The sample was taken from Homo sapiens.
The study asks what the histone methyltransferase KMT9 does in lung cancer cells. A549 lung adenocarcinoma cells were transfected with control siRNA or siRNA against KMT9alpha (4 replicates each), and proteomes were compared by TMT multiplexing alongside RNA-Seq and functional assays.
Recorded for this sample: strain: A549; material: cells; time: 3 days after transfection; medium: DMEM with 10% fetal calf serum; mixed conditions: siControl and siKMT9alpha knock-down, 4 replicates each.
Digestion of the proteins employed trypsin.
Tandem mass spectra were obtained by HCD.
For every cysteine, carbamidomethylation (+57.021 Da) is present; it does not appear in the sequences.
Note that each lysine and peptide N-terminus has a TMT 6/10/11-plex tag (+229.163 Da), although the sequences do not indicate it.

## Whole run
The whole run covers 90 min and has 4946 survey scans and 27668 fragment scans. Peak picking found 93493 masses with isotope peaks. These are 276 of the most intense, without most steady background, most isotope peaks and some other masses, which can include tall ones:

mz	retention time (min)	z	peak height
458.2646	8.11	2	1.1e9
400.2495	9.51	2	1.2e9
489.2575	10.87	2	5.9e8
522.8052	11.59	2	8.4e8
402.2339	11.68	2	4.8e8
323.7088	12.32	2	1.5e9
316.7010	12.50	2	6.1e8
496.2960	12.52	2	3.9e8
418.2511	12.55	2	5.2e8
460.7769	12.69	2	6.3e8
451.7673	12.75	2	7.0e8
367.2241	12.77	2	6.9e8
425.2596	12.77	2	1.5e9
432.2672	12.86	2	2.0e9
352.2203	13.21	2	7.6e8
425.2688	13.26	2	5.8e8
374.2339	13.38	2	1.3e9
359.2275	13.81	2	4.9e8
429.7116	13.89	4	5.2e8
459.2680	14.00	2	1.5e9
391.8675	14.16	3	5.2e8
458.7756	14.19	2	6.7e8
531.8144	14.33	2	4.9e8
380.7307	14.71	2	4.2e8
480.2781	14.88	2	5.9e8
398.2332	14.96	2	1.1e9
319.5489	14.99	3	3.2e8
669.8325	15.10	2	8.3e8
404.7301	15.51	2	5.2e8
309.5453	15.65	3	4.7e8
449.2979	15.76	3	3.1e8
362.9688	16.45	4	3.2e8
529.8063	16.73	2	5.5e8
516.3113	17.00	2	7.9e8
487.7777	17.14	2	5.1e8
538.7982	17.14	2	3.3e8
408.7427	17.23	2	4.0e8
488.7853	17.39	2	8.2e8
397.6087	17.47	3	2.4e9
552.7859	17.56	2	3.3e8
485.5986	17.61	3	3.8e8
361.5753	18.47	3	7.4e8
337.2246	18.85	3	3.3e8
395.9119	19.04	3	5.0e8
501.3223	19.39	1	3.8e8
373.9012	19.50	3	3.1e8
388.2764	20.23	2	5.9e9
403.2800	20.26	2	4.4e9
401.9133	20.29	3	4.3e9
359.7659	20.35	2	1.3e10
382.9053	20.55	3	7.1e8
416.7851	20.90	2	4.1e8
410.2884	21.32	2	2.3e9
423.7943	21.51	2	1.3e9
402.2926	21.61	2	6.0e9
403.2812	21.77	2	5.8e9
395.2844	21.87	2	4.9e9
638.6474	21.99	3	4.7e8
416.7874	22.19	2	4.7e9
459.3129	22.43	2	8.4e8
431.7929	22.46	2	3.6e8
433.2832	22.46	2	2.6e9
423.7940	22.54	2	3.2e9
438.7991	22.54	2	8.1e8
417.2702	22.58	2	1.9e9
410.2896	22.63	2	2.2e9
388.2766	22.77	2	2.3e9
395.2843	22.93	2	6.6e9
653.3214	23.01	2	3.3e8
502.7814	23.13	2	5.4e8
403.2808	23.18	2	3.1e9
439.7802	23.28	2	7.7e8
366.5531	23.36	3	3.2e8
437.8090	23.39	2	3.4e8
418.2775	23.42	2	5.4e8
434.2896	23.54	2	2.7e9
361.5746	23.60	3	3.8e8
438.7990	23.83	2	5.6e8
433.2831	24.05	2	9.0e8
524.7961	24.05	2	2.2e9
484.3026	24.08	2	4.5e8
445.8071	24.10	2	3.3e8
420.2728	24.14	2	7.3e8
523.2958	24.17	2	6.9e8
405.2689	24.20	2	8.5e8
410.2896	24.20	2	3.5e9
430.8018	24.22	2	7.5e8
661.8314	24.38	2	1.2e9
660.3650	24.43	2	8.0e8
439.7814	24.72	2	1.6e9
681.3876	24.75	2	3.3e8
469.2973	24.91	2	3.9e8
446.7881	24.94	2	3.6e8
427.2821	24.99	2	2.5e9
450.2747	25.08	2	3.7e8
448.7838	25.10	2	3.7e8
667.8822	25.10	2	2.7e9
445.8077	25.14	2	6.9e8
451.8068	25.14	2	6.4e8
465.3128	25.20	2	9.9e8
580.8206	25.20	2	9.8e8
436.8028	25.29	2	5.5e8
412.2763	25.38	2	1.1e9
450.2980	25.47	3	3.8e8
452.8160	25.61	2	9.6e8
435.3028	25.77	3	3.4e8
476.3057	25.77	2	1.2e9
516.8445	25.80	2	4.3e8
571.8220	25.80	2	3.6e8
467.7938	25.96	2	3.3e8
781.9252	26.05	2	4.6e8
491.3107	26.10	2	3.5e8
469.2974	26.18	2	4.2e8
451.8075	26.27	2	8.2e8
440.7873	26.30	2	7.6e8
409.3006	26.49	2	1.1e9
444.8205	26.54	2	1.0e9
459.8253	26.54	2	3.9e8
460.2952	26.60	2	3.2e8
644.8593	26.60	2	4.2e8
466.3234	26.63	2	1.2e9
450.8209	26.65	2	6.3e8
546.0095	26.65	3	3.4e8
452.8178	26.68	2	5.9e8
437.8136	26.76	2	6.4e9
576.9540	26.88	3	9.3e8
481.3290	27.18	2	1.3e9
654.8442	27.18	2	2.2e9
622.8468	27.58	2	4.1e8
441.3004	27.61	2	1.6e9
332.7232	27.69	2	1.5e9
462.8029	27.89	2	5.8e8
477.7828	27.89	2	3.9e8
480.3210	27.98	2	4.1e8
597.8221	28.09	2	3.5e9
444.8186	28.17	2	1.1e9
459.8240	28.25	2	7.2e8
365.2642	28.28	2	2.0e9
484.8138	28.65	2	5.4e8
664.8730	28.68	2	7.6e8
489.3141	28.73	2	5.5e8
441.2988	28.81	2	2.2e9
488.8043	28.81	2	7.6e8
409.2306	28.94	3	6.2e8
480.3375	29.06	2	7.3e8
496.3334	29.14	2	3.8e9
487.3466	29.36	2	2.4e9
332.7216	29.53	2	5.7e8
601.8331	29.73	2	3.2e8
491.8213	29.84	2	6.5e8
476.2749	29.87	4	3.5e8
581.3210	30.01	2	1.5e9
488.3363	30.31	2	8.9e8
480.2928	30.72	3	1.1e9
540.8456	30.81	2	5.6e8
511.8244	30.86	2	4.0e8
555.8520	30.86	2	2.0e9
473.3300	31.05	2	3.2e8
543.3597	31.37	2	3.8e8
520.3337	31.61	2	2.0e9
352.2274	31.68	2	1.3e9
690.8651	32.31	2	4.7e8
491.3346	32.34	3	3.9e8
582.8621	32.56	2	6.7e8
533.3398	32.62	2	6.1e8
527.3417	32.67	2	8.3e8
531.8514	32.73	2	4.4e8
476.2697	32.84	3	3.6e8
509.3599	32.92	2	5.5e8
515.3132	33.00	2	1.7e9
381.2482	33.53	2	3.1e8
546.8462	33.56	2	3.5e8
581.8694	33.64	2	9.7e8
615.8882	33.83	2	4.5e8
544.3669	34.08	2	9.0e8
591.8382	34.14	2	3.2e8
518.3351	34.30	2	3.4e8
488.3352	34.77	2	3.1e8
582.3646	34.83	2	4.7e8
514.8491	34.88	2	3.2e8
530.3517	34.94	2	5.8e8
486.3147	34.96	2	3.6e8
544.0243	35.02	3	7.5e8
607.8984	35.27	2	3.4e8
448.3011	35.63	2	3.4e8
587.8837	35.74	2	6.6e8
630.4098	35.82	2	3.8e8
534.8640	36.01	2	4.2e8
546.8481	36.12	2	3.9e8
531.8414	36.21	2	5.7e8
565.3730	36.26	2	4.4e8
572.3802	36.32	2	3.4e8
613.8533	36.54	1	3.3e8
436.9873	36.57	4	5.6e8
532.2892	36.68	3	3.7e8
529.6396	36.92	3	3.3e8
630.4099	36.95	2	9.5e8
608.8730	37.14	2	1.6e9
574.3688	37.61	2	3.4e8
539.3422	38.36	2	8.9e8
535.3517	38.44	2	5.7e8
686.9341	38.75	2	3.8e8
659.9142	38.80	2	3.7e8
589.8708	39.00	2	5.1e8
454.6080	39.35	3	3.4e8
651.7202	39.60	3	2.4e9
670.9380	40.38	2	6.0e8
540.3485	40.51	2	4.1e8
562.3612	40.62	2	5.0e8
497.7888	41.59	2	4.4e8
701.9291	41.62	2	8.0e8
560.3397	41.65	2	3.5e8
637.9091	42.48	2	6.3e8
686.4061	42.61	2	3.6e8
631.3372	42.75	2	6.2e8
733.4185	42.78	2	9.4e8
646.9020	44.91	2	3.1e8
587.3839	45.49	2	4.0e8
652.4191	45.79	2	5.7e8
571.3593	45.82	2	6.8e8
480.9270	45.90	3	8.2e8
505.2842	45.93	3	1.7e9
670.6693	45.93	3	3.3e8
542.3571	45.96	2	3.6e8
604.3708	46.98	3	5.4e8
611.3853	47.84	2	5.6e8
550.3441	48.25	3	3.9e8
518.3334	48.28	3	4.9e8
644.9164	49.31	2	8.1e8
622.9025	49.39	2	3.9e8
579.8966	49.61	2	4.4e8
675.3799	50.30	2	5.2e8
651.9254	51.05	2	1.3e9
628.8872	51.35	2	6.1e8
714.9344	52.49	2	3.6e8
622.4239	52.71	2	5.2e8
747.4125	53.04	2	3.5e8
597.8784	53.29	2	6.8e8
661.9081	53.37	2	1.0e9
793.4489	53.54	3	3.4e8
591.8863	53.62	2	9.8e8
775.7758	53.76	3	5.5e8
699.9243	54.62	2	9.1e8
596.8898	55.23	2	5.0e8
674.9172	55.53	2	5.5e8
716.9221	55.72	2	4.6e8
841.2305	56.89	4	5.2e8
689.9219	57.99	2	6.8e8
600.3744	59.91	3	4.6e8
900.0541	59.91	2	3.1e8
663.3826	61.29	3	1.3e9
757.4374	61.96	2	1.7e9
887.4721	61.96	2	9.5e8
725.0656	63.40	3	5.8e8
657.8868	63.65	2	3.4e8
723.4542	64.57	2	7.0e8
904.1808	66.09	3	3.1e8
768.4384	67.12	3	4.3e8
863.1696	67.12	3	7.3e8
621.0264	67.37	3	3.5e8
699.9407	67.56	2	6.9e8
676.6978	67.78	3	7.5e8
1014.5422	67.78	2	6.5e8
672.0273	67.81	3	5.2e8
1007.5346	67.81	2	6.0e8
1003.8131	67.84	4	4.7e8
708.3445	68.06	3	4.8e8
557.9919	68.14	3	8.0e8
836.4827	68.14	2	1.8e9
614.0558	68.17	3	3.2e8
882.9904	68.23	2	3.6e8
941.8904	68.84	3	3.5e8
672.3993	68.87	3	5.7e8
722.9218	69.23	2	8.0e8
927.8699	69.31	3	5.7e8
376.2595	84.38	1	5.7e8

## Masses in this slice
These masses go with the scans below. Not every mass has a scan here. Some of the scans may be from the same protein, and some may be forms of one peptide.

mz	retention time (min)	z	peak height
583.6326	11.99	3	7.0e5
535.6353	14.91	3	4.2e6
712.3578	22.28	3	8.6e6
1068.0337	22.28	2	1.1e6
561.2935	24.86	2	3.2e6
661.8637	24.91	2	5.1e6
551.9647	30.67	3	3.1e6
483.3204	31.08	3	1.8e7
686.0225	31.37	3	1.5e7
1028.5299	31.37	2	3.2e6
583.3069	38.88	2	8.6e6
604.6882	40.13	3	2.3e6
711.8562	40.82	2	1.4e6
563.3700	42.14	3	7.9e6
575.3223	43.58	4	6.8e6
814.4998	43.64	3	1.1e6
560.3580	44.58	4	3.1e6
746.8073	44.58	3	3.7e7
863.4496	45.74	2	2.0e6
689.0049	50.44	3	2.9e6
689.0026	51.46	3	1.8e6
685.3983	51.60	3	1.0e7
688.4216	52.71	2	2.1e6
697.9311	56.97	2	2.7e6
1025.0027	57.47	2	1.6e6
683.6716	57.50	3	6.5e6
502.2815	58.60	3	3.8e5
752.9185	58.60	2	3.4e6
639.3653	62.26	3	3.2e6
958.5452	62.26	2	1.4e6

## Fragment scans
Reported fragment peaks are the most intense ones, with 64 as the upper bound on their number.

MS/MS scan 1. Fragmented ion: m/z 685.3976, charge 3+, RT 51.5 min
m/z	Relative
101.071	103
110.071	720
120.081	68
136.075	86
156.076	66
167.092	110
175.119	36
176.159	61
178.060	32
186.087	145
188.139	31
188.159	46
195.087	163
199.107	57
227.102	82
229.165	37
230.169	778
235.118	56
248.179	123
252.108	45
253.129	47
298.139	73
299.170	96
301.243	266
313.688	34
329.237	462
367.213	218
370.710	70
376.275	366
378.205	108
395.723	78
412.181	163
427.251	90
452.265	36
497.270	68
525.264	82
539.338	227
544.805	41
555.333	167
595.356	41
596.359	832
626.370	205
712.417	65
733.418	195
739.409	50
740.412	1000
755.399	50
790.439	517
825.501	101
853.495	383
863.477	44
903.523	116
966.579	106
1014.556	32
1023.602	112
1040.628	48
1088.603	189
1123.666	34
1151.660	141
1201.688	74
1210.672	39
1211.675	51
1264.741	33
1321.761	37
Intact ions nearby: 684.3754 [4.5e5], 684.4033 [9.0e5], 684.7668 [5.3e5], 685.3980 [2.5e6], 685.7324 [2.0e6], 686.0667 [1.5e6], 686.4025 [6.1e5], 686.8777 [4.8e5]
Identified fragments: 101.071 = Q immonium, 110.071 = H immonium, 136.075 = Y immonium, 167.092 = internal GH-CO, 186.087 = internal AN, 195.087 = internal GH, 199.107 = internal PE-CO, 227.102 = internal PE, 230.169 = intact tag, 252.108 = internal GHG, 298.139 = internal PEA, 299.170 = internal ANI, 301.243 = a1+, 329.237 = b1+, 367.213 = y4++, 376.275 = y1+, 395.723 = y5++, 412.181 = internal PEAN, 452.265 = y6++, 525.264 = internal PEANI, 539.338 = y2+, 544.805 = y8++, 555.333 = b3+, 596.359 = y3+, 626.370 = b4+, 712.417 = a5+, 733.418 = y4+, 740.412 = b5+, 790.439 = y5+, 825.501 = a6+, 853.495 = b6+, 863.477 = y14++, 903.523 = y6+, 966.579 = b7+, 1014.556 = y7-NH3+, 1023.602 = b8+, 1088.603 = y8+, 1123.666 = a9+, 1151.660 = b9+, 1201.688 = y9+, 1264.741 = b10+, 1321.761 = b11+
Shortlist:
1) VPEANILGQIGHGYK (confidence 99%)
Protein: Short/branched chain specific acyl-CoA dehydrogenase, mitochondrial (ACADSB, P45954)

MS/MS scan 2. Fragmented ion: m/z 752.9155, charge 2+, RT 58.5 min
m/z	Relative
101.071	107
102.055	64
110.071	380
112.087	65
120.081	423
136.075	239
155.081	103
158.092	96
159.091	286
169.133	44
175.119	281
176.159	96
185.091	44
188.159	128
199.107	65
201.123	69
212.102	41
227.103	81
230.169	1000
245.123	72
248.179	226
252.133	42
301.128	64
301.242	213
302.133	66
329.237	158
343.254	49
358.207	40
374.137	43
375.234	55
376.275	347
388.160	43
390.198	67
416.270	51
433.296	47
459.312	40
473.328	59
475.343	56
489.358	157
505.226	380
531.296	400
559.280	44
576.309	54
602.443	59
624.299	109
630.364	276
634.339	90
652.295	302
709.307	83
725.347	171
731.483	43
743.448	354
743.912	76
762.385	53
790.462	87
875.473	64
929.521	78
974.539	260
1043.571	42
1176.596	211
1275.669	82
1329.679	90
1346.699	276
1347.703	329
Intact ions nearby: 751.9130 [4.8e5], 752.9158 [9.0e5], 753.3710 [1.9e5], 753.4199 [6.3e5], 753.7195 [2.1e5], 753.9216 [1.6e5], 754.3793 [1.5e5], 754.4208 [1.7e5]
Identified fragments: 112.087 = R-NH3 immonium, 158.092 = y1-NH3+, 159.091 = W immonium, 175.119 = y1+, 230.169 = intact tag, 245.123 = y2-NH3+, 301.242 = a1+, 302.133 = internal SDV, 329.237 = b1+, 358.207 = y3-NH3+, 375.234 = y3+, 388.160 = internal WNS, 416.270 = b2+, 531.296 = b3+, 559.280 = y5-NH3+, 576.309 = y5+, 630.364 = b4+, 743.448 = b5+, 743.912 = parent-H2O++, 762.385 = y6+, 875.473 = y7+, 929.521 = b6+, 974.539 = y8+, 1043.571 = b7+, 1176.596 = y10+
Shortlist:
1) VSDVIWNSLSR (confidence 90%)
Protein: Menin (MEN1, O00255)

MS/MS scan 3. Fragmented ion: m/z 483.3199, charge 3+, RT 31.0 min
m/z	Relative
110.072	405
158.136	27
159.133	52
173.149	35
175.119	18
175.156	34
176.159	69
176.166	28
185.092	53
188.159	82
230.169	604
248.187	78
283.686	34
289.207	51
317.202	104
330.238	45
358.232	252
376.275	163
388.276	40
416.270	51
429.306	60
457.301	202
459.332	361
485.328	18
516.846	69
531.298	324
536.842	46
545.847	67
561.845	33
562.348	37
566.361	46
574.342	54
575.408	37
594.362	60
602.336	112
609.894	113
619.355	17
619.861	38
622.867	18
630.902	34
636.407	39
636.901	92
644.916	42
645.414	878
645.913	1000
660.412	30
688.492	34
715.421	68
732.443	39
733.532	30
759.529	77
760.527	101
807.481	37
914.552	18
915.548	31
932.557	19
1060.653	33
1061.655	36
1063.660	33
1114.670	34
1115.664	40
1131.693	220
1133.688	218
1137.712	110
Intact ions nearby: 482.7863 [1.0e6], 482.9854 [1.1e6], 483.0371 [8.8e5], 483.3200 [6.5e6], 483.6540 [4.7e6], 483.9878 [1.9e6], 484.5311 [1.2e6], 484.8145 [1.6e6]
Identified fragments: 230.169 = intact tag, 289.207 = a1+, 317.202 = b1+, 376.275 = y1+, 388.276 = a2+, 416.270 = b2+, 459.332 = y4++, 516.846 = y5++, 531.298 = b3+, 536.842 = b6++, 574.342 = a4+, 602.336 = b4+, 715.421 = b5+, 733.532 = y2+
Shortlist:
1) SVDALKK (confidence 99%)
Protein: Pre-mRNA-processing factor 6 (PRPF6, O94906)

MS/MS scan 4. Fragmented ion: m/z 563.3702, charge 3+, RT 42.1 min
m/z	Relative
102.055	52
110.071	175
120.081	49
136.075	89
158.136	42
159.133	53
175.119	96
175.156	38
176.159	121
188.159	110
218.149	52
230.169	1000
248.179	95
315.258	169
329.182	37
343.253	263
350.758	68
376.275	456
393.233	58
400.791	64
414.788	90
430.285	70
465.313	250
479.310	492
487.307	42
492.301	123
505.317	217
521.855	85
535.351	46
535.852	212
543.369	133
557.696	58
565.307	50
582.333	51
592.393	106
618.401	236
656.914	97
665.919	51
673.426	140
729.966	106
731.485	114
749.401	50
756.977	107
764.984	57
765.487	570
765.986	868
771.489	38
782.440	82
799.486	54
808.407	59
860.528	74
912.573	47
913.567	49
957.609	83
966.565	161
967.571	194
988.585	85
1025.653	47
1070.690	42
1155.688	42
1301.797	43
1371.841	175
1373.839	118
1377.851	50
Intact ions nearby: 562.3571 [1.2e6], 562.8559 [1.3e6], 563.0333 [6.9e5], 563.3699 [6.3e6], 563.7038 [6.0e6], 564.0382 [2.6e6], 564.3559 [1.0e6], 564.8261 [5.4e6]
Identified fragments: 102.055 = E immonium, 230.169 = intact tag, 315.258 = a1+, 343.253 = b1+, 350.758 = b2++, 376.275 = y1+, 414.788 = b3++, 479.310 = b4++, 487.307 = y2-H2O+, 505.317 = y2+, 535.852 = b5++, 557.696 = parent-NH3+++, 592.393 = b6++, 618.401 = y3+, 656.914 = b7++, 673.426 = y7++, 731.485 = y4+, 860.528 = y5+, 957.609 = b4+, 988.585 = y6+, 1070.690 = b5+
Shortlist:
1) LKQEILEK (confidence 99%)
Protein: FK506-binding protein 15 (FKBP15, Q5T1M5)

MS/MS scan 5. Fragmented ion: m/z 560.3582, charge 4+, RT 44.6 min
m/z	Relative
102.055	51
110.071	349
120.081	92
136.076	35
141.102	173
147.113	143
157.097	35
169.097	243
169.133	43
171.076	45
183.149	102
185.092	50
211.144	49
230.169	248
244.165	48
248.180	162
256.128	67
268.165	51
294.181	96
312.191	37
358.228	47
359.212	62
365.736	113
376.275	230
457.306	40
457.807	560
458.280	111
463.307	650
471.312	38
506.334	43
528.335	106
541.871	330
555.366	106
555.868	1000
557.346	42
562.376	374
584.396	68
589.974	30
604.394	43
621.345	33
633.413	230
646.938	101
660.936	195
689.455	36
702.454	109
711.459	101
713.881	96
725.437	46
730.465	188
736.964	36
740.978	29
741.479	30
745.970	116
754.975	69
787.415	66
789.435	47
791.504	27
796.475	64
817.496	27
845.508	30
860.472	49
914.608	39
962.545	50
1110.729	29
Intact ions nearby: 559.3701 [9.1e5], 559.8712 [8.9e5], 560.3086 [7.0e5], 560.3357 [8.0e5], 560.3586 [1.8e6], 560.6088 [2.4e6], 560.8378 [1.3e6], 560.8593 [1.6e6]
Identified fragments: 102.055 = E immonium, 141.102 = internal PA-CO, 157.097 = internal SP-CO, 169.097 = internal PA, 183.149 = internal PI-CO, 185.092 = internal SP, 211.144 = internal PI, 230.169 = intact tag, 256.128 = internal SPA, 268.165 = internal PAV, 294.181 = internal PVP, 312.191 = internal PIT, 359.212 = b1+, 365.736 = y5++, 376.275 = y1+, 457.807 = b4++, 458.280 = b2+, 463.307 = y2+, 506.334 = b5++, 555.868 = b6++, 557.346 = b3+, 562.376 = y3+, 604.394 = b7++, 633.413 = y4+, 660.936 = b8++, 702.454 = b9-H2O++, 711.459 = b9++, 730.465 = y5+, 745.970 = b10-H2O++, 754.975 = b10++, 817.496 = y6+, 914.608 = b4+, 1110.729 = b6+
Shortlist:
1) EVVKPVPITSPAVSK (confidence 99%)
Protein: PDZ and LIM domain protein 5 (PDLIM5, Q96HC4)

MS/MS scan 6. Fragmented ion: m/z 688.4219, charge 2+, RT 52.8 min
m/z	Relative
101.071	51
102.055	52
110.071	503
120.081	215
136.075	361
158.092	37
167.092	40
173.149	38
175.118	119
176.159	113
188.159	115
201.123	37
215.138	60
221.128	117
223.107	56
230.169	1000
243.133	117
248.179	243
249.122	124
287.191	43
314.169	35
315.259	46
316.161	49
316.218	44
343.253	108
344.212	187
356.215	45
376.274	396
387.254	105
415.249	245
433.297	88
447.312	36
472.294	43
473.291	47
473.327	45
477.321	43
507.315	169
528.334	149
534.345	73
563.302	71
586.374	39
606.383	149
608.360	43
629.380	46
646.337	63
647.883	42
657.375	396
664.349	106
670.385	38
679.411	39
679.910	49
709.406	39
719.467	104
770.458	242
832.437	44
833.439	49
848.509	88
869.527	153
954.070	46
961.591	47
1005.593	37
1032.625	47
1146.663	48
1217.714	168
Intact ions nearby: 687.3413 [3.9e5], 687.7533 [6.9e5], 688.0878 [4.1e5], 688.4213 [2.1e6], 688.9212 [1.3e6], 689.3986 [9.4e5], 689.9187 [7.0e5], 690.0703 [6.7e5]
Identified fragments: 102.055 = E immonium, 230.169 = intact tag, 314.169 = internal ALE, 316.218 = a1+, 344.212 = b1+, 356.215 = internal LEI, 376.274 = y1+, 387.254 = a2+, 415.249 = b2+, 472.294 = y6-H2O++, 507.315 = y2+, 528.334 = b3+, 606.383 = y3+, 629.380 = a4+, 657.375 = b4+, 679.411 = parent-H2O++, 679.910 = parent-NH3++, 719.467 = y4+, 770.458 = b5+, 848.509 = y5+, 869.527 = b6+, 961.591 = y6+, 1032.625 = y7+
Shortlist:
1) NALEIVMK (confidence 99%)
Protein: Protein strawberry notch homolog 1 (SBNO1, A3KN83)

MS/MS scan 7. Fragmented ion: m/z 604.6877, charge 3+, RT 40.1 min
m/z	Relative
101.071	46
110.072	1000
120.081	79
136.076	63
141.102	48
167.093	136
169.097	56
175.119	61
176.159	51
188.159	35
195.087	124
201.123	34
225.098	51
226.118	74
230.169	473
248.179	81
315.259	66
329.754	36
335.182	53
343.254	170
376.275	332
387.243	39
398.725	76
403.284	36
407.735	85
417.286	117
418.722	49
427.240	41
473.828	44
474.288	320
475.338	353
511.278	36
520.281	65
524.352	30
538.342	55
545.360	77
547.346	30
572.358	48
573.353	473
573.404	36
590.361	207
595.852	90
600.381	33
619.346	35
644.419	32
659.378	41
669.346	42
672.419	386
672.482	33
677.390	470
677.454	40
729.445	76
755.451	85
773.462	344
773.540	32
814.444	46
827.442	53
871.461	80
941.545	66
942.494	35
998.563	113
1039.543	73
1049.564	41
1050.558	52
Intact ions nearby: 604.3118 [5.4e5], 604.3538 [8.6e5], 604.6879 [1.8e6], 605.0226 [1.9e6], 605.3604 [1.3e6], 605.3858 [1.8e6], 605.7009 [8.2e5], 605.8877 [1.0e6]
Identified fragments: 110.072 = H immonium, 315.259 = a1+, 343.254 = b1+, 376.275 = y1+, 398.725 = y5-H2O++, 407.735 = y5++, 427.240 = y6-H2O++, 474.288 = b2+, 475.338 = y2+, 511.278 = y8-H2O++, 520.281 = y8++, 545.360 = a3+, 572.358 = y3-H2O+, 573.353 = b3+, 590.361 = y3+, 659.378 = y4-H2O+, 669.346 = b11++, 672.419 = b4+, 677.390 = y4+, 755.451 = b5-H2O+, 773.462 = b5+, 814.444 = y5+, 871.461 = y6+, 941.545 = b7+, 942.494 = y7+, 998.563 = b8+, 1039.543 = y8+
Shortlist:
1) LMVVTPAGHSDVK (confidence 99%)
Protein: General transcription factor IIH subunit 4 (GTF2H4, Q92759)

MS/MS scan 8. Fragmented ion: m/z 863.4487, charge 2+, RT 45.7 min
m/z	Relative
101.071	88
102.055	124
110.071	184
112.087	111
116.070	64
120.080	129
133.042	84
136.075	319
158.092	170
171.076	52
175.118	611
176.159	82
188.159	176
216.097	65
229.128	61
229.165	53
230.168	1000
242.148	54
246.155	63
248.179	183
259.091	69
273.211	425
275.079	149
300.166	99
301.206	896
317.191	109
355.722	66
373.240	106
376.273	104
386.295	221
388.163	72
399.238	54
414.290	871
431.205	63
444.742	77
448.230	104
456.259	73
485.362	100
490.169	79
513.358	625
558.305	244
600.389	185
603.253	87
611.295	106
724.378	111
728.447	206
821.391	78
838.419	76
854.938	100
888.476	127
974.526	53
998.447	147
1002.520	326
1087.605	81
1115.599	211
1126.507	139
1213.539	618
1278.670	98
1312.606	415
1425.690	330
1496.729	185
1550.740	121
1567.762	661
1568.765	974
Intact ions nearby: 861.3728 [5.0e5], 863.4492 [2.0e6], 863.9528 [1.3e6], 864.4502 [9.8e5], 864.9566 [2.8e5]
Identified fragments: 101.071 = Q immonium, 112.087 = R-NH3 immonium, 133.042 = C(cam) immonium, 136.075 = Y immonium, 158.092 = y1-NH3+, 175.118 = y1+, 216.097 = internal SQ, 229.128 = y2-NH3+, 230.168 = intact tag, 246.155 = y2+, 273.211 = a1+, 275.079 = internal CN, 300.166 = y3-NH3+, 301.206 = b1+, 317.191 = y3+, 386.295 = a2+, 388.163 = internal CNL, 414.290 = b2+, 431.205 = y4-NH3+, 448.230 = y4+, 485.362 = a3+, 490.169 = internal SQCN, 513.358 = b3+, 600.389 = b4+, 611.295 = y5+, 724.378 = y6+, 728.447 = b5+, 821.391 = y7-NH3+, 838.419 = y7+, 854.938 = parent-NH3++, 888.476 = b6+, 974.526 = a7+, 998.447 = y8+, 1002.520 = b7+, 1087.605 = a8+, 1115.599 = b8+, 1126.507 = y9+, 1213.539 = y10+, 1278.670 = b9+, 1312.606 = y11+, 1425.690 = y12+
Shortlist:
1) ALVSQCNLYMAAR (confidence 99%)
Protein: Cysteine--tRNA ligase, cytoplasmic (CARS1, P49589)

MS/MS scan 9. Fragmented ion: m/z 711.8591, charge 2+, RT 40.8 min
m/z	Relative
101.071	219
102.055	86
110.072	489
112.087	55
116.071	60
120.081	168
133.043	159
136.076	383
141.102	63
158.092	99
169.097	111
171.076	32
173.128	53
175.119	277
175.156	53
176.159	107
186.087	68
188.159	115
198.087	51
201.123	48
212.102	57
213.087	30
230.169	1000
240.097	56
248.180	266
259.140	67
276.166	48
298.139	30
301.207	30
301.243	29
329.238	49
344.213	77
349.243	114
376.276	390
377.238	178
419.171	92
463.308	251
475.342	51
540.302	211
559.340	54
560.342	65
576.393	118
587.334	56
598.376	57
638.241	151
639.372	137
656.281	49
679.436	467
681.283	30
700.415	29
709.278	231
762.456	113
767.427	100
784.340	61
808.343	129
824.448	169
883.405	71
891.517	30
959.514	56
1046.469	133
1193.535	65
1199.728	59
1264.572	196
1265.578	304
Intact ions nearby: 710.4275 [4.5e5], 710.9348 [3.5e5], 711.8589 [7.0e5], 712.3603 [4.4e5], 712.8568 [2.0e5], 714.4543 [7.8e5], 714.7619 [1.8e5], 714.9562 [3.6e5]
Identified fragments: 101.071 = Q immonium, 112.087 = R-NH3 immonium, 120.081 = F immonium, 133.043 = C(cam) immonium, 136.076 = Y immonium, 158.092 = y1-NH3+, 175.119 = y1+, 230.169 = intact tag, 259.140 = y2-NH3+, 276.166 = y2+, 349.243 = a1+, 377.238 = b1+, 419.171 = y3-NH3+, 540.302 = b2+, 639.372 = b3+, 656.281 = y5+, 767.427 = b4+, 784.340 = y6+, 824.448 = b5+, 883.405 = y7+, 1046.469 = y8+
Shortlist:
1) FYVQGYCTR (confidence 99%)
Protein: Zinc finger CCCH domain-containing protein 8 (ZC3H8, Q8N5P1)

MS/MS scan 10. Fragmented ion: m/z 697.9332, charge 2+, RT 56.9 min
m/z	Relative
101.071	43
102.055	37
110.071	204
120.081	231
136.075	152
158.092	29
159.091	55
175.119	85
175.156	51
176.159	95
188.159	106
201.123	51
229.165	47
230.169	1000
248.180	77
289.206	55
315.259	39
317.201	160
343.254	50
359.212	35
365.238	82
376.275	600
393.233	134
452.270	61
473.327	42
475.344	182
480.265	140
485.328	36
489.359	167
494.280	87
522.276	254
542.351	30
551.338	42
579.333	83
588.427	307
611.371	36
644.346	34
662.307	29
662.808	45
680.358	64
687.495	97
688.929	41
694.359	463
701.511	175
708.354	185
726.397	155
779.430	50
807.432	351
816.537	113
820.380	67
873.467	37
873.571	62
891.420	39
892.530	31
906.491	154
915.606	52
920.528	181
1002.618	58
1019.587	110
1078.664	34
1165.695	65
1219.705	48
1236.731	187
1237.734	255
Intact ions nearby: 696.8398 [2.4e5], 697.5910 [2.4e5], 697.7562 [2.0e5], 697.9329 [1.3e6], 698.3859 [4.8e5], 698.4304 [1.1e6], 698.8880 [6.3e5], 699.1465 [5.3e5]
Identified fragments: 136.075 = Y immonium, 230.169 = intact tag, 289.206 = a1+, 317.201 = b1+, 376.275 = y1+, 452.270 = a2+, 475.344 = y2+, 480.265 = b2+, 551.338 = a3+, 579.333 = b3+, 588.427 = y3+, 688.929 = parent-H2O++, 694.359 = b4+, 701.511 = y4+, 816.537 = y5+, 892.530 = a6+, 915.606 = y6+, 920.528 = b6+, 1019.587 = b7+, 1078.664 = y7+
Shortlist:
1) SYVDLLVK (confidence 90%)
Protein: Little elongation complex subunit 2 (ICE2, Q659A1)

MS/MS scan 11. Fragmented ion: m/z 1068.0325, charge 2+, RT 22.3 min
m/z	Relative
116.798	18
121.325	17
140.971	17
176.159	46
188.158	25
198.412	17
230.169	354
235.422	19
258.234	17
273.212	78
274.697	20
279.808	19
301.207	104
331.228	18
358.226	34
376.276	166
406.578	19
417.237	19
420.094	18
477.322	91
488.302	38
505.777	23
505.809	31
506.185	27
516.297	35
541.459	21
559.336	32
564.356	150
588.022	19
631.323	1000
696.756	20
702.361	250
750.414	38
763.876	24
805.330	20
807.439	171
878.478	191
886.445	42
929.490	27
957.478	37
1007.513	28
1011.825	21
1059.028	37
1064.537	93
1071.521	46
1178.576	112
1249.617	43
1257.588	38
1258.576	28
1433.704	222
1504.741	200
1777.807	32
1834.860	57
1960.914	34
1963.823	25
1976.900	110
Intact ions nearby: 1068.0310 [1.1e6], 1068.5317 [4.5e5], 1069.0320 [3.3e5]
Identified fragments: 230.169 = intact tag, 273.212 = a1+, 301.207 = b1+, 358.226 = b2+, 376.276 = y1+, 477.322 = y2+, 488.302 = a4+, 516.297 = b4+, 564.356 = y3+, 631.323 = b5+, 702.361 = b6+, 750.414 = y5+, 807.439 = y6+, 878.478 = y7+, 886.445 = b8+, 929.490 = a9+, 957.478 = b9+, 1007.513 = y8+, 1059.028 = parent-H2O++, 1064.537 = y9+, 1071.521 = b10+, 1178.576 = y10+, 1249.617 = y11+, 1257.588 = b12+, 1433.704 = y13+, 1504.741 = y14+, 1834.860 = y18+
Shortlist:
1) AGGTDAPSANGEAGGESTK (confidence 99%)
Protein: DnaJ homolog subfamily B member 12 (DNAJB12, Q9NXW2)

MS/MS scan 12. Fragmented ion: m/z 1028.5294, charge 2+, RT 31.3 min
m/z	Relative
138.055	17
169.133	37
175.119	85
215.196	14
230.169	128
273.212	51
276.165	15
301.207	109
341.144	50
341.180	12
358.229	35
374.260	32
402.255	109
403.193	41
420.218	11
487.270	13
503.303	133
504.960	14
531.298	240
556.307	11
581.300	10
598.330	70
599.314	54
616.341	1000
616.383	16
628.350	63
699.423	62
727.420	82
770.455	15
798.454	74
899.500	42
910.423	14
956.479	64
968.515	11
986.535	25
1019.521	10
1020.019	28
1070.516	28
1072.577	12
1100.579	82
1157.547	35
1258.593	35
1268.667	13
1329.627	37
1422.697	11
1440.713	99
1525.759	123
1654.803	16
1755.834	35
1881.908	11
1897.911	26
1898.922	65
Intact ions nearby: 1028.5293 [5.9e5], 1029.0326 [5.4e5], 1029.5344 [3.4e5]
Identified fragments: 175.119 = y1+, 230.169 = intact tag, 273.212 = a1+, 276.165 = y2+, 301.207 = b1+, 341.144 = internal PAGD, 341.180 = internal PVGS, 374.260 = a2+, 402.255 = b2+, 403.193 = y4-NH3+, 420.218 = y4+, 503.303 = a3+, 531.298 = b3+, 598.330 = y6-H2O+, 599.314 = y6-NH3+, 616.341 = y6+, 628.350 = b4+, 699.423 = a5+, 727.420 = b5+, 770.455 = a6+, 798.454 = b6+, 899.500 = b7+, 956.479 = y10+, 968.515 = b8-H2O+, 986.535 = b8+, 1019.521 = parent-H2O++, 1020.019 = parent-NH3++, 1070.516 = y11+, 1072.577 = a9+, 1100.579 = b9+, 1157.547 = y12+, 1258.593 = y13+, 1268.667 = b11+, 1329.627 = y14+, 1422.697 = b13-H2O+, 1440.713 = b13+, 1525.759 = y16+, 1654.803 = y17+, 1755.834 = y18+
Shortlist:
1) ATEPVATSNPAGDPVGSTR (confidence 99%)
Protein: Inverted formin-2 (INF2, Q27J81)

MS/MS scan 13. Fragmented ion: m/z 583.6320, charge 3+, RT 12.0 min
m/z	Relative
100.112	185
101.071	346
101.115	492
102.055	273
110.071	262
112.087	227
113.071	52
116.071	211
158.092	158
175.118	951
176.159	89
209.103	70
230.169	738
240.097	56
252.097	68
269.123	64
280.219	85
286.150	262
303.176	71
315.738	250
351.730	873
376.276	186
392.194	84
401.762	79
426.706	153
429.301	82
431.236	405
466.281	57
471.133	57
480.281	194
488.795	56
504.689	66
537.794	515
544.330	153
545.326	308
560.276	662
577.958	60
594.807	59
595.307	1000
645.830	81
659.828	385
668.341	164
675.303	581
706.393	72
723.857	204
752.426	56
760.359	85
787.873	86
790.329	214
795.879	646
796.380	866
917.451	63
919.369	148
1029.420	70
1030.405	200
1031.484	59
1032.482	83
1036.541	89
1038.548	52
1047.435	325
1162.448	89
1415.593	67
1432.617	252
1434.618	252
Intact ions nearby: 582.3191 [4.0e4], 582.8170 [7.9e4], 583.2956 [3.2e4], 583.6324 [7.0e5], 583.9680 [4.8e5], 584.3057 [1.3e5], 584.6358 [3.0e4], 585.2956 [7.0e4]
Identified fragments: 101.071 = Q immonium, 102.055 = E immonium, 112.087 = R-NH3 immonium, 158.092 = y1-NH3+, 175.118 = y1+, 230.169 = intact tag, 286.150 = y2-NH3+, 303.176 = y2+, 351.730 = b2++, 431.236 = y3+, 480.281 = b4++, 537.794 = b5++, 560.276 = y4+, 577.958 = parent-NH3+++, 595.307 = b6++, 659.828 = b7++, 675.303 = y5+, 723.857 = b8++, 790.329 = y6+, 919.369 = y7+, 1029.420 = y8-H2O+, 1030.405 = y8-NH3+, 1047.435 = y8+, 1162.448 = y9+
Shortlist:
1) KDQEDDEQQR (confidence 99%)
Protein: Rab GTPase-binding effector protein 1 (RABEP1, Q15276)

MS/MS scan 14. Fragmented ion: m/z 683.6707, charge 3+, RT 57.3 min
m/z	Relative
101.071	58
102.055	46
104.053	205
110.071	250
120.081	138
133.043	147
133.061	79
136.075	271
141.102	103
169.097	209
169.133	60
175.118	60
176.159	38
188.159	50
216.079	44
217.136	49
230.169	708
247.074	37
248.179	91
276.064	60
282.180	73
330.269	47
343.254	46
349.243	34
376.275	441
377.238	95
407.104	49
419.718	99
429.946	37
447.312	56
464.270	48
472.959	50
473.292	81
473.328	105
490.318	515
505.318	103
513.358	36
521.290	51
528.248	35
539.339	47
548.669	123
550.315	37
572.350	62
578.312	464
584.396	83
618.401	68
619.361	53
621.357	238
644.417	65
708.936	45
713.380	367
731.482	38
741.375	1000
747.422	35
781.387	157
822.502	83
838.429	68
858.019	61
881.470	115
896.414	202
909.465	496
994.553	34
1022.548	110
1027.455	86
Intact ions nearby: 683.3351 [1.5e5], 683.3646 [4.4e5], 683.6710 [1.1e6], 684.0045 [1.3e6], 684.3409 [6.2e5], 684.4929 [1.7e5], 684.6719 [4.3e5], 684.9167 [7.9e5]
Identified fragments: 104.053 = M immonium, 120.081 = F immonium, 133.043 = C(cam) immonium, 136.075 = Y immonium, 141.102 = internal PA-CO, 169.097 = internal PA, 230.169 = intact tag, 247.074 = internal MD, 276.064 = internal DC, 282.180 = internal PAL, 349.243 = a1+, 376.275 = y1+, 377.238 = b1+, 407.104 = internal MDC, 464.270 = b2+, 473.292 = y2-NH3+, 490.318 = y2+, 521.290 = b3+, 528.248 = internal PALMD, 550.315 = a4+, 578.312 = b4+, 621.357 = y3+, 713.380 = a5+, 741.375 = b5+, 781.387 = y4+, 838.429 = b6+, 881.470 = a7+, 896.414 = y5+, 909.465 = b7+, 994.553 = a8+, 1022.548 = b8+, 1027.455 = y6+
Shortlist:
1) FSGGYPALMDCMNK (confidence 99%)
Protein: Protein NipSnap homolog 1 (NIPSNAP1, Q9BPW8)

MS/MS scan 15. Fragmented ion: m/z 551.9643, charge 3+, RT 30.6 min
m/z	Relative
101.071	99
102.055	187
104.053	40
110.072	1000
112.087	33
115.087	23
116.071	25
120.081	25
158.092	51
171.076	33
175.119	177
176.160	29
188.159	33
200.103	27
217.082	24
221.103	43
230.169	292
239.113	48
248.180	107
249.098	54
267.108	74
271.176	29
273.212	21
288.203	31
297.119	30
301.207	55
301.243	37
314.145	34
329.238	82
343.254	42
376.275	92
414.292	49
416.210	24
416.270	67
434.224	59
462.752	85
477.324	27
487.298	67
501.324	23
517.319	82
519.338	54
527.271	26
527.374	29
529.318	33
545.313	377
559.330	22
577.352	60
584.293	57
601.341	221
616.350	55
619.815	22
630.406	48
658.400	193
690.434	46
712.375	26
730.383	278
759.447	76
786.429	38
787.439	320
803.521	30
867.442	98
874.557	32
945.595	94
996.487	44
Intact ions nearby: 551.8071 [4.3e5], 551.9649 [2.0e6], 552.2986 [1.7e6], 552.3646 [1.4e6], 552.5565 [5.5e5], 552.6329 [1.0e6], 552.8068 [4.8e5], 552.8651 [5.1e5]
Identified fragments: 101.071 = Q immonium, 102.055 = E immonium, 110.072 = H immonium, 112.087 = R-NH3 immonium, 158.092 = y1-NH3+, 175.119 = y1+, 200.103 = internal AQ, 217.082 = internal SE, 230.169 = intact tag, 239.113 = internal EH-CO, 249.098 = internal EH-H2O, 267.108 = internal EH, 271.176 = y2-NH3+, 288.203 = y2+, 301.243 = a1+, 314.145 = internal NAQ, 329.238 = b1+, 416.270 = b2+, 434.224 = y7++, 462.752 = b6++, 487.298 = y4+, 517.319 = a3+, 527.271 = b7++, 545.313 = b3+, 584.293 = b8++, 601.341 = y5+, 619.815 = b9++, 630.406 = a4+, 658.400 = b4+, 712.375 = y6-H2O+, 730.383 = y6+, 759.447 = a5+, 787.439 = b5+, 867.442 = y7+, 996.487 = y8+
Shortlist:
1) VSELEHENAQLR (confidence 99%)
Protein: Centrosomal protein of 78 kDa (CEP78, Q5JTW2)

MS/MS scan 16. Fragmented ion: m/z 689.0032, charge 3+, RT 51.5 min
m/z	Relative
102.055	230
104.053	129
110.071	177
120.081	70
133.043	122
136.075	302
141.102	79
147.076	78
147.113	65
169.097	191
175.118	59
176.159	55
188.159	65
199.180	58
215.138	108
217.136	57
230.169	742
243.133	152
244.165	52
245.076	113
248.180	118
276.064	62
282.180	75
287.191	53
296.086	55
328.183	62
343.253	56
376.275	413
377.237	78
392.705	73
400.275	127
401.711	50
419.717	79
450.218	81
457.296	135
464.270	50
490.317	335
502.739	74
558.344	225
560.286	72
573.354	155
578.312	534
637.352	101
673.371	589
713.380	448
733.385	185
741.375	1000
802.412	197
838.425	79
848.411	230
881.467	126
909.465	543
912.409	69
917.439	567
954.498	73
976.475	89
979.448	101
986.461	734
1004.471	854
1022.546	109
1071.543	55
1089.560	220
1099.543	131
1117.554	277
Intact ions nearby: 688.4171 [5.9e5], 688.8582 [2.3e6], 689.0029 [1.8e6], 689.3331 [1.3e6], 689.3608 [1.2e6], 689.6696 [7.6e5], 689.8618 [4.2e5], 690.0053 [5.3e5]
Relative to scan 14, this peptide measures about 16.00 Da heavier. Recurring here: that scan's b2+, b4+, b5+, b6+, b7+, b8+, y1+ and y2+. Moved by the same mass: that scan's y3+ to 637.352, y5+ to 912.409.
Identified fragments: 104.053 = M immonium, 120.081 = F immonium, 133.043 = C(cam) immonium, 136.075 = Y immonium, 230.169 = intact tag, 282.180 = internal PAL, 376.275 = y1+, 377.237 = b1+, 464.270 = b2+, 490.317 = y2+, 573.354 = y3-CH4SO+, 578.312 = b4+, 637.352 = y3+, 713.380 = a5+, 733.385 = y4-CH4SO+, 741.375 = b5+, 838.425 = b6+, 848.411 = y5-CH4SO+, 881.467 = a7+, 909.465 = b7+, 912.409 = y5+, 979.448 = y6-CH4SO+, 1022.546 = b8+
Shortlist:
1) FSGGYPALMDCM(+15.99)NK (confidence 99%)
Protein: Protein NipSnap homolog 1 (NIPSNAP1, Q9BPW8)

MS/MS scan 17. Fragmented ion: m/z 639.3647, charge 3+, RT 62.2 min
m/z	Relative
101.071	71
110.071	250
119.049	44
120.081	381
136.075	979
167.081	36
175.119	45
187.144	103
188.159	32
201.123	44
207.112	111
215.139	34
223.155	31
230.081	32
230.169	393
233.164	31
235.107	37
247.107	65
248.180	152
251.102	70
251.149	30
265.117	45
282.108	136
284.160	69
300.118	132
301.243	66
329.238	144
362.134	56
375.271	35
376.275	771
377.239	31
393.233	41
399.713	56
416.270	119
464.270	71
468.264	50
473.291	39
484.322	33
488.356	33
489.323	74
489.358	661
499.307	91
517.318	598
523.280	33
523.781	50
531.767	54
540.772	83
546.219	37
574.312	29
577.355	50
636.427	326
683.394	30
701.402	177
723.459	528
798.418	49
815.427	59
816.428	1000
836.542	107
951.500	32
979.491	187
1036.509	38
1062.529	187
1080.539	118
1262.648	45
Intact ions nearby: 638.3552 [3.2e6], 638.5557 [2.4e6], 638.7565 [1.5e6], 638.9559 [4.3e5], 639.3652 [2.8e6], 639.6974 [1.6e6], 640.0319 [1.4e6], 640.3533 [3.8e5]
Identified fragments: 120.081 = F immonium, 136.075 = Y immonium, 187.144 = internal TL-CO, 201.123 = internal LS, 207.112 = internal SF-CO, 215.139 = internal TL, 230.169 = intact tag, 235.107 = internal SF, 247.107 = internal YT-H2O, 265.117 = internal YT, 282.108 = internal PSD-H2O, 300.118 = internal PSD, 301.243 = a1+, 329.238 = b1+, 376.275 = y1+, 416.270 = b2+, 489.323 = a3+, 489.358 = y2+, 499.307 = b3-H2O+, 517.318 = b3+, 636.427 = y3+, 683.394 = b5-H2O+, 701.402 = b5+, 723.459 = y4+, 798.418 = b6-H2O+, 816.428 = b6+, 836.542 = y5+, 951.500 = a7+, 979.491 = b7+, 1062.529 = b8-H2O+, 1080.539 = b8+, 1262.648 = b10-H2O+
Shortlist:
1) VSTPSDYTLSFLK (confidence 99%)
Protein: Menin (MEN1, O00255)

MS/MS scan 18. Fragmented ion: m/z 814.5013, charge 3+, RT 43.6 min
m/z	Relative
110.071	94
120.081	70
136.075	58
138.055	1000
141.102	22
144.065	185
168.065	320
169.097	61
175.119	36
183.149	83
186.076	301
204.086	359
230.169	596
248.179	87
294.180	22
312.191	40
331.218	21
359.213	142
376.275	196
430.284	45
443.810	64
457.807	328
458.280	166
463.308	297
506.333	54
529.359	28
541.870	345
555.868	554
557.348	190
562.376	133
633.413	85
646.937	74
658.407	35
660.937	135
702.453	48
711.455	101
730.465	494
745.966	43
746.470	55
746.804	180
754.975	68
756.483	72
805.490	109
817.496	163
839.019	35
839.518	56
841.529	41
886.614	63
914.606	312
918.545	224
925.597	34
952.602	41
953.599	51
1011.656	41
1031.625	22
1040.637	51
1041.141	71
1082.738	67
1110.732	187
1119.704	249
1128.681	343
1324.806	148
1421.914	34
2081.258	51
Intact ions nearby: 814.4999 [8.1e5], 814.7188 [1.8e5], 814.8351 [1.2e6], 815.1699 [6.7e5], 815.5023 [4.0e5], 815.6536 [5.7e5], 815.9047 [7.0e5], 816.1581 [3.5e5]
Identified fragments: 138.055 = ox HexNAc fragment, 141.102 = internal PA-CO, 144.065 = ox HexNAc fragment, 168.065 = ox HexNAc-2H2O, 169.097 = internal PA, 186.076 = ox HexNAc-H2O, 204.086 = ox HexNAc, 230.169 = intact tag, 294.180 = internal PVP, 312.191 = internal PIT, 331.218 = a1+, 359.213 = b1+, 376.275 = y1+, 430.284 = a2+, 457.807 = b4++, 458.280 = b2+, 463.308 = y2+, 506.333 = b5++, 529.359 = a3+, 555.868 = b6++, 557.348 = b3+, 562.376 = y3+, 633.413 = y4+, 660.937 = b8++, 702.453 = b9-H2O++, 711.455 = b9++, 730.465 = y5+, 745.966 = b10-H2O++, 746.470 = b10-H2O++ isotope, 746.804 = Y0+++, 754.975 = b10++, 817.496 = y6+, 839.019 = b12++, 839.518 = b12++ isotope, 841.529 = y12++, 886.614 = a4+, 914.606 = b4+, 918.545 = y7+, 1011.656 = b5+, 1031.625 = y8+, 1082.738 = a6+, 1110.732 = b6+, 1119.704 = Y0++, 1128.681 = y9+, 1324.806 = y11+, 1421.914 = b9+
Shortlist:
1) EVVKPVPITSPAVSK with O-linked sugar of composition HexNAc1 (+203.079 Da); the site is not settled (confidence 90%)
Protein: PDZ and LIM domain protein 5 (PDLIM5, Q96HC4)

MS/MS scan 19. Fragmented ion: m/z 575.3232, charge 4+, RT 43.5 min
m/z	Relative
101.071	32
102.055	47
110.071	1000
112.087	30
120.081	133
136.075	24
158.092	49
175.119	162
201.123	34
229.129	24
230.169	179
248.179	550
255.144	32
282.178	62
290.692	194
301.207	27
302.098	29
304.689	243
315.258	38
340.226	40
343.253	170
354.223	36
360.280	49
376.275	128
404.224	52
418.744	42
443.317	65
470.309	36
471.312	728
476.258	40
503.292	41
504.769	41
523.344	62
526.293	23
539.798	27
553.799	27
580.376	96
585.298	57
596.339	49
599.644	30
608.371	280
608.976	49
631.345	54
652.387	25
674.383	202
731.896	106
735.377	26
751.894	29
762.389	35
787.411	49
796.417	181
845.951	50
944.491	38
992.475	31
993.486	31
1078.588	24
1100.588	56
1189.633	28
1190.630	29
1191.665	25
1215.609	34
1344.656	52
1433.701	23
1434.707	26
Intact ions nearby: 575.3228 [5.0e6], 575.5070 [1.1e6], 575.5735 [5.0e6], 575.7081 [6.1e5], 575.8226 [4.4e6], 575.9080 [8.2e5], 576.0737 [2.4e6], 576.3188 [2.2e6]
Identified fragments: no ion series assigned
Shortlist: unidentified

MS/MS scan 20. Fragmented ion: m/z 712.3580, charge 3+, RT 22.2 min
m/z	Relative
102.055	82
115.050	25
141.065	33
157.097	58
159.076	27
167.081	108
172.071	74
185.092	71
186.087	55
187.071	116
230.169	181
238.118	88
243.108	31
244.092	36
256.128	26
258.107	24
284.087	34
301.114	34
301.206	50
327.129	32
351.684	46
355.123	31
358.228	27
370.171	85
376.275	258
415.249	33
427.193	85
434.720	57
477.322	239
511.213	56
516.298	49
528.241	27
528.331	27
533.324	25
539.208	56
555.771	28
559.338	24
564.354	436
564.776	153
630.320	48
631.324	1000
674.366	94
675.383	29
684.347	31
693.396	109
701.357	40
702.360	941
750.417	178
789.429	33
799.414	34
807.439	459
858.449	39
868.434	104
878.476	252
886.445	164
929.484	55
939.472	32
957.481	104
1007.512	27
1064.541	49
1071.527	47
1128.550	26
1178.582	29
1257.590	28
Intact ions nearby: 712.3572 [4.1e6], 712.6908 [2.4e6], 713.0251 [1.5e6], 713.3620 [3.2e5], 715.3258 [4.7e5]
The same neutral mass as scan 11, at another charge and at about the same time. The peaks in common include that scan's y2+, y3+, y5+, y6+, y7+, y8+, y9+ and y10+.
Identified fragments: 102.055 = E immonium, 115.050 = internal GG, 141.065 = internal GT-H2O, 157.097 = internal PS-CO, 159.076 = internal GT, 167.081 = internal PS-H2O, 172.071 = internal NG, 185.092 = internal PS, 186.087 = internal AN, 187.071 = internal DA, 230.169 = intact tag, 238.118 = internal APS-H2O, 243.108 = internal ANG, 244.092 = internal GGE, 256.128 = internal APS, 258.107 = internal GEA, 301.114 = internal NGE, 301.206 = b1+, 358.228 = b2+, 370.171 = internal PSAN, 376.275 = y1+, 415.249 = b3+, 427.193 = internal PSANG, 477.322 = y2+, 516.298 = b4+, 564.354 = y3+, 631.324 = b5+, 674.366 = a6+, 675.383 = y4-H2O+, 684.347 = b6-H2O+, 693.396 = y4+, 702.360 = b6+, 750.417 = y5+, 789.429 = y6-H2O+, 799.414 = b7+, 807.439 = y6+, 858.449 = a8+, 868.434 = b8-H2O+, 878.476 = y7+, 886.445 = b8+, 929.484 = a9+, 939.472 = b9-H2O+, 957.481 = b9+, 1007.512 = y8+, 1064.541 = y9+, 1071.527 = b10+, 1128.550 = b11+, 1178.582 = y10+, 1257.590 = b12+
Shortlist:
1) AGGTDAPSANGEAGGESTK (confidence 99%)
Protein: DnaJ homolog subfamily B member 12 (DNAJB12, Q9NXW2)

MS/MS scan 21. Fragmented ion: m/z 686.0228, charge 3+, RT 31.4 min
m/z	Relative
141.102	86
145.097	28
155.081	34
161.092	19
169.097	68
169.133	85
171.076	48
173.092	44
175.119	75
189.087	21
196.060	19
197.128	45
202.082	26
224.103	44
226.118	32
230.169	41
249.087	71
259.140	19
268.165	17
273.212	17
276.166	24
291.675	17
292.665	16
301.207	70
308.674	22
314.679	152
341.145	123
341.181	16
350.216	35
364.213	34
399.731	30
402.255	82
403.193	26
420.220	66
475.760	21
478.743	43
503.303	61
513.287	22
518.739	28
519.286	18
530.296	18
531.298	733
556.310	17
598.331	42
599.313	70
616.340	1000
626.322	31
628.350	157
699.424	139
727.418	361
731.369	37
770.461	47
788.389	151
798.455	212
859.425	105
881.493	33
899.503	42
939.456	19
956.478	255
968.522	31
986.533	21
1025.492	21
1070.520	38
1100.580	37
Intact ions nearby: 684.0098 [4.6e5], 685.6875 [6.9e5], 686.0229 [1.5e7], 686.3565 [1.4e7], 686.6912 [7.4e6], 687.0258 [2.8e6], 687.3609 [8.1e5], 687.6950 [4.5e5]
The same neutral mass as scan 12, in a different charge state and at about the same time. Shared peaks include scan 12's b8+, b9+, y1+, y2+, y4+, y6+, y10+ and y11+.
Identified fragments: 141.102 = internal PA-CO, 145.097 = internal AT-CO, 155.081 = internal AT-H2O, 161.092 = internal TS-CO, 169.097 = internal PA, 169.133 = internal PV-CO, 171.076 = internal TS-H2O, 173.092 = internal AT, 175.119 = y1+, 189.087 = internal TS, 197.128 = internal PV, 202.082 = internal SN, 226.118 = internal PAG, 230.169 = intact tag, 259.140 = y2-NH3+, 268.165 = internal PVA, 273.212 = a1+, 276.166 = y2+, 301.207 = b1+, 308.674 = y6++, 341.145 = internal PAGD, 341.181 = internal PVGS, 402.255 = b2+, 403.193 = y4-NH3+, 420.220 = y4+, 478.743 = y10++, 503.303 = a3+, 513.287 = b3-H2O+, 519.286 = y5+, 531.298 = b3+, 598.331 = y6-H2O+, 599.313 = y6-NH3+, 616.340 = y6+, 628.350 = b4+, 699.424 = a5+, 727.418 = b5+, 731.369 = y7+, 770.461 = a6+, 788.389 = y8+, 798.455 = b6+, 859.425 = y9+, 881.493 = b7-H2O+, 899.503 = b7+, 939.456 = y10-NH3+, 956.478 = y10+, 968.522 = b8-H2O+, 986.533 = b8+, 1070.520 = y11+, 1100.580 = b9+
Shortlist:
1) ATEPVATSNPAGDPVGSTR (confidence 99%)
Protein: Inverted formin-2 (INF2, Q27J81)

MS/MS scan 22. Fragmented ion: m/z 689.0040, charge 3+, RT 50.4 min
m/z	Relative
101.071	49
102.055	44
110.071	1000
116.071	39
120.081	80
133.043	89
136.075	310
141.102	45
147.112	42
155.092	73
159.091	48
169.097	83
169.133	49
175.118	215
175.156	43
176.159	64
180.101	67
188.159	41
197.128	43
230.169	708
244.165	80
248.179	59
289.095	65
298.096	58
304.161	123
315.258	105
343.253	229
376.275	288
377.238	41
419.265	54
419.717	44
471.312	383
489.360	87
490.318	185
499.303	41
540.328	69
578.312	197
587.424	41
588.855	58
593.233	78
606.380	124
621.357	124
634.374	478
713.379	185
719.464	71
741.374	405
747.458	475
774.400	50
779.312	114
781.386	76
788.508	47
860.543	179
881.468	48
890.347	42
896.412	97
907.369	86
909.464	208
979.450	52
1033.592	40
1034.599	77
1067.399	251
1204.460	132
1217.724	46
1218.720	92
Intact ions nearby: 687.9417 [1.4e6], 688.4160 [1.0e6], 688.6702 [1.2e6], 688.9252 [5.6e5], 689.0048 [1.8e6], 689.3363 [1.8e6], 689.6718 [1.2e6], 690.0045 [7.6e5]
The same precursor as scan 16. A modification may sit on another residue here, which would move the fragments between the two sites. Shared peaks include that scan's b1+, b4+, b5+, b7+, y1+ and y2+.
Identified fragments: 120.081 = F immonium, 133.043 = C(cam) immonium, 136.075 = Y immonium, 230.169 = intact tag, 376.275 = y1+, 377.238 = b1+, 490.318 = y2+, 578.312 = b4+, 621.357 = y3+, 713.379 = a5+, 741.374 = b5+, 781.386 = y4+, 881.468 = a7+, 896.412 = y5+, 909.464 = b7+, 979.450 = y6-CH4SO+
Shortlist:
1) FSGGYPALM(+15.99)DCMNK (confidence 99%)
Protein: Protein NipSnap homolog 1 (NIPSNAP1, Q9BPW8)
Likely also present: IQYLIHCQWCEER (3+), giving 175.118 = y1+, 304.161 = y2+, 471.312 = b2+, 593.233 = y4+, 634.374 = b3+, 747.458 = b4+, 779.312 = y5+, 860.543 = b5+, 907.369 = y6+, 1067.399 = y7+, 1204.460 = y8+

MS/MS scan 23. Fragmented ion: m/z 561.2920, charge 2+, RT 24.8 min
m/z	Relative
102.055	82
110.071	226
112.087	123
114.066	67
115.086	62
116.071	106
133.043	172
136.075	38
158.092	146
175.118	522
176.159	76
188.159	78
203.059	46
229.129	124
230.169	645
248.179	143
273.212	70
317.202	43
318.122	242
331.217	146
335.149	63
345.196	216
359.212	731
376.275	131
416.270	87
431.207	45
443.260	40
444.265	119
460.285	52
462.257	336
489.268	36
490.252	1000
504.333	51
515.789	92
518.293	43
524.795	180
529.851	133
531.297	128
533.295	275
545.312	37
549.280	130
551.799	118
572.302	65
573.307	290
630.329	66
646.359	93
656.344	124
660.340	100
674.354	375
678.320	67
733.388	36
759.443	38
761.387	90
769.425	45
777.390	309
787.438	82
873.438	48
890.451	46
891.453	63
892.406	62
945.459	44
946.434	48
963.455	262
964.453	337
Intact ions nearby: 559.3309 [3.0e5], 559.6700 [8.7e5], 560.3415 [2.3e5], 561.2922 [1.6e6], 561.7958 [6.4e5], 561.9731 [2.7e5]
Identified fragments: 102.055 = E immonium, 112.087 = R-NH3 immonium, 133.043 = C(cam) immonium, 158.092 = y1-NH3+, 175.118 = y1+, 230.169 = intact tag, 317.202 = a1+, 318.122 = y2-NH3+, 335.149 = y2+, 345.196 = b1+, 416.270 = a2+, 431.207 = y3-NH3+, 444.265 = b2+, 545.312 = a3+, 549.280 = y4+, 573.307 = b3+, 646.359 = a4+, 656.344 = b4-H2O+, 674.354 = b4+, 678.320 = y5+, 759.443 = a5+, 769.425 = b5-H2O+, 777.390 = y6+, 787.438 = b5+
Shortlist:
1) DVETICR (confidence 90%)
Protein: Chromodomain-helicase-DNA-binding protein 7 (CHD7, Q9P2D1) (or a close relative)

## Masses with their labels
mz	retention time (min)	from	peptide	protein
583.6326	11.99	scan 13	KDQEDDEQQR	RABEP1
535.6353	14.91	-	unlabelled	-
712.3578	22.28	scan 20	AGGTDAPSANGEAGGESTK	DNAJB12
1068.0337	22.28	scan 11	AGGTDAPSANGEAGGESTK	DNAJB12
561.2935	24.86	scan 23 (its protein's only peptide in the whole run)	DVETICR	CHD7 (or a close relative) (rests on one peptide)
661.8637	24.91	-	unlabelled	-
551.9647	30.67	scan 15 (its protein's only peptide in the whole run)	VSELEHENAQLR	CEP78 (rests on one peptide)
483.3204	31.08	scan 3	SVDALKK	PRPF6
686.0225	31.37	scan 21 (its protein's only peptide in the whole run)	ATEPVATSNPAGDPVGSTR	INF2 (rests on one peptide)
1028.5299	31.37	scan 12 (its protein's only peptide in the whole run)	ATEPVATSNPAGDPVGSTR	INF2 (rests on one peptide)
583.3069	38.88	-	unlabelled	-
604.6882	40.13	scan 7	LMVVTPAGHSDVK	GTF2H4
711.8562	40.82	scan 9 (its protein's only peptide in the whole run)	FYVQGYCTR	ZC3H8 (rests on one peptide)
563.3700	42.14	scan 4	LKQEILEK	FKBP15
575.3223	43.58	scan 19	unlabelled	-
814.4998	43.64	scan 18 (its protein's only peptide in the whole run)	EVVKPVPITSPAVSK, carrying O-linked sugar of composition HexNAc1 (+203.079 Da) at an undetermined site	PDLIM5 (rests on one peptide)
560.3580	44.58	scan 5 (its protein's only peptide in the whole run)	EVVKPVPITSPAVSK	PDLIM5 (rests on one peptide)
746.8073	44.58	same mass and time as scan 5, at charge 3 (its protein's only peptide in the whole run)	EVVKPVPITSPAVSK	PDLIM5 (rests on one peptide)
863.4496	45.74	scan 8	ALVSQCNLYMAAR	CARS1
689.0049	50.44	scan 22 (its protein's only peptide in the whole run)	FSGGYPALM(+15.99)DCMNK	NIPSNAP1 (rests on one peptide)
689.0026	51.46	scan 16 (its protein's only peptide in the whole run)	FSGGYPALMDCM(+15.99)NK	NIPSNAP1 (rests on one peptide)
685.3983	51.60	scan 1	VPEANILGQIGHGYK	ACADSB
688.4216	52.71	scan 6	NALEIVMK	SBNO1
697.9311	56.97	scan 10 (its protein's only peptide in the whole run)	SYVDLLVK	ICE2 (rests on one peptide)
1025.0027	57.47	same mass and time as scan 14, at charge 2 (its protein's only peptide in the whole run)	FSGGYPALMDCMNK	NIPSNAP1 (rests on one peptide)
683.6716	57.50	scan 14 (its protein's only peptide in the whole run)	FSGGYPALMDCMNK	NIPSNAP1 (rests on one peptide)
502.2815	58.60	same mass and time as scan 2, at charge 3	VSDVIWNSLSR	MEN1
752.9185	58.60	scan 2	VSDVIWNSLSR	MEN1
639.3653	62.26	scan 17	VSTPSDYTLSFLK	MEN1
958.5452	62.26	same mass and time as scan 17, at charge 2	VSTPSDYTLSFLK	MEN1

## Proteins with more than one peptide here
- Scans 2 and 17: 2 peptides of Menin (MEN1, O00255). These scans cover residues 121-131 and 592-604 of its 610 residues.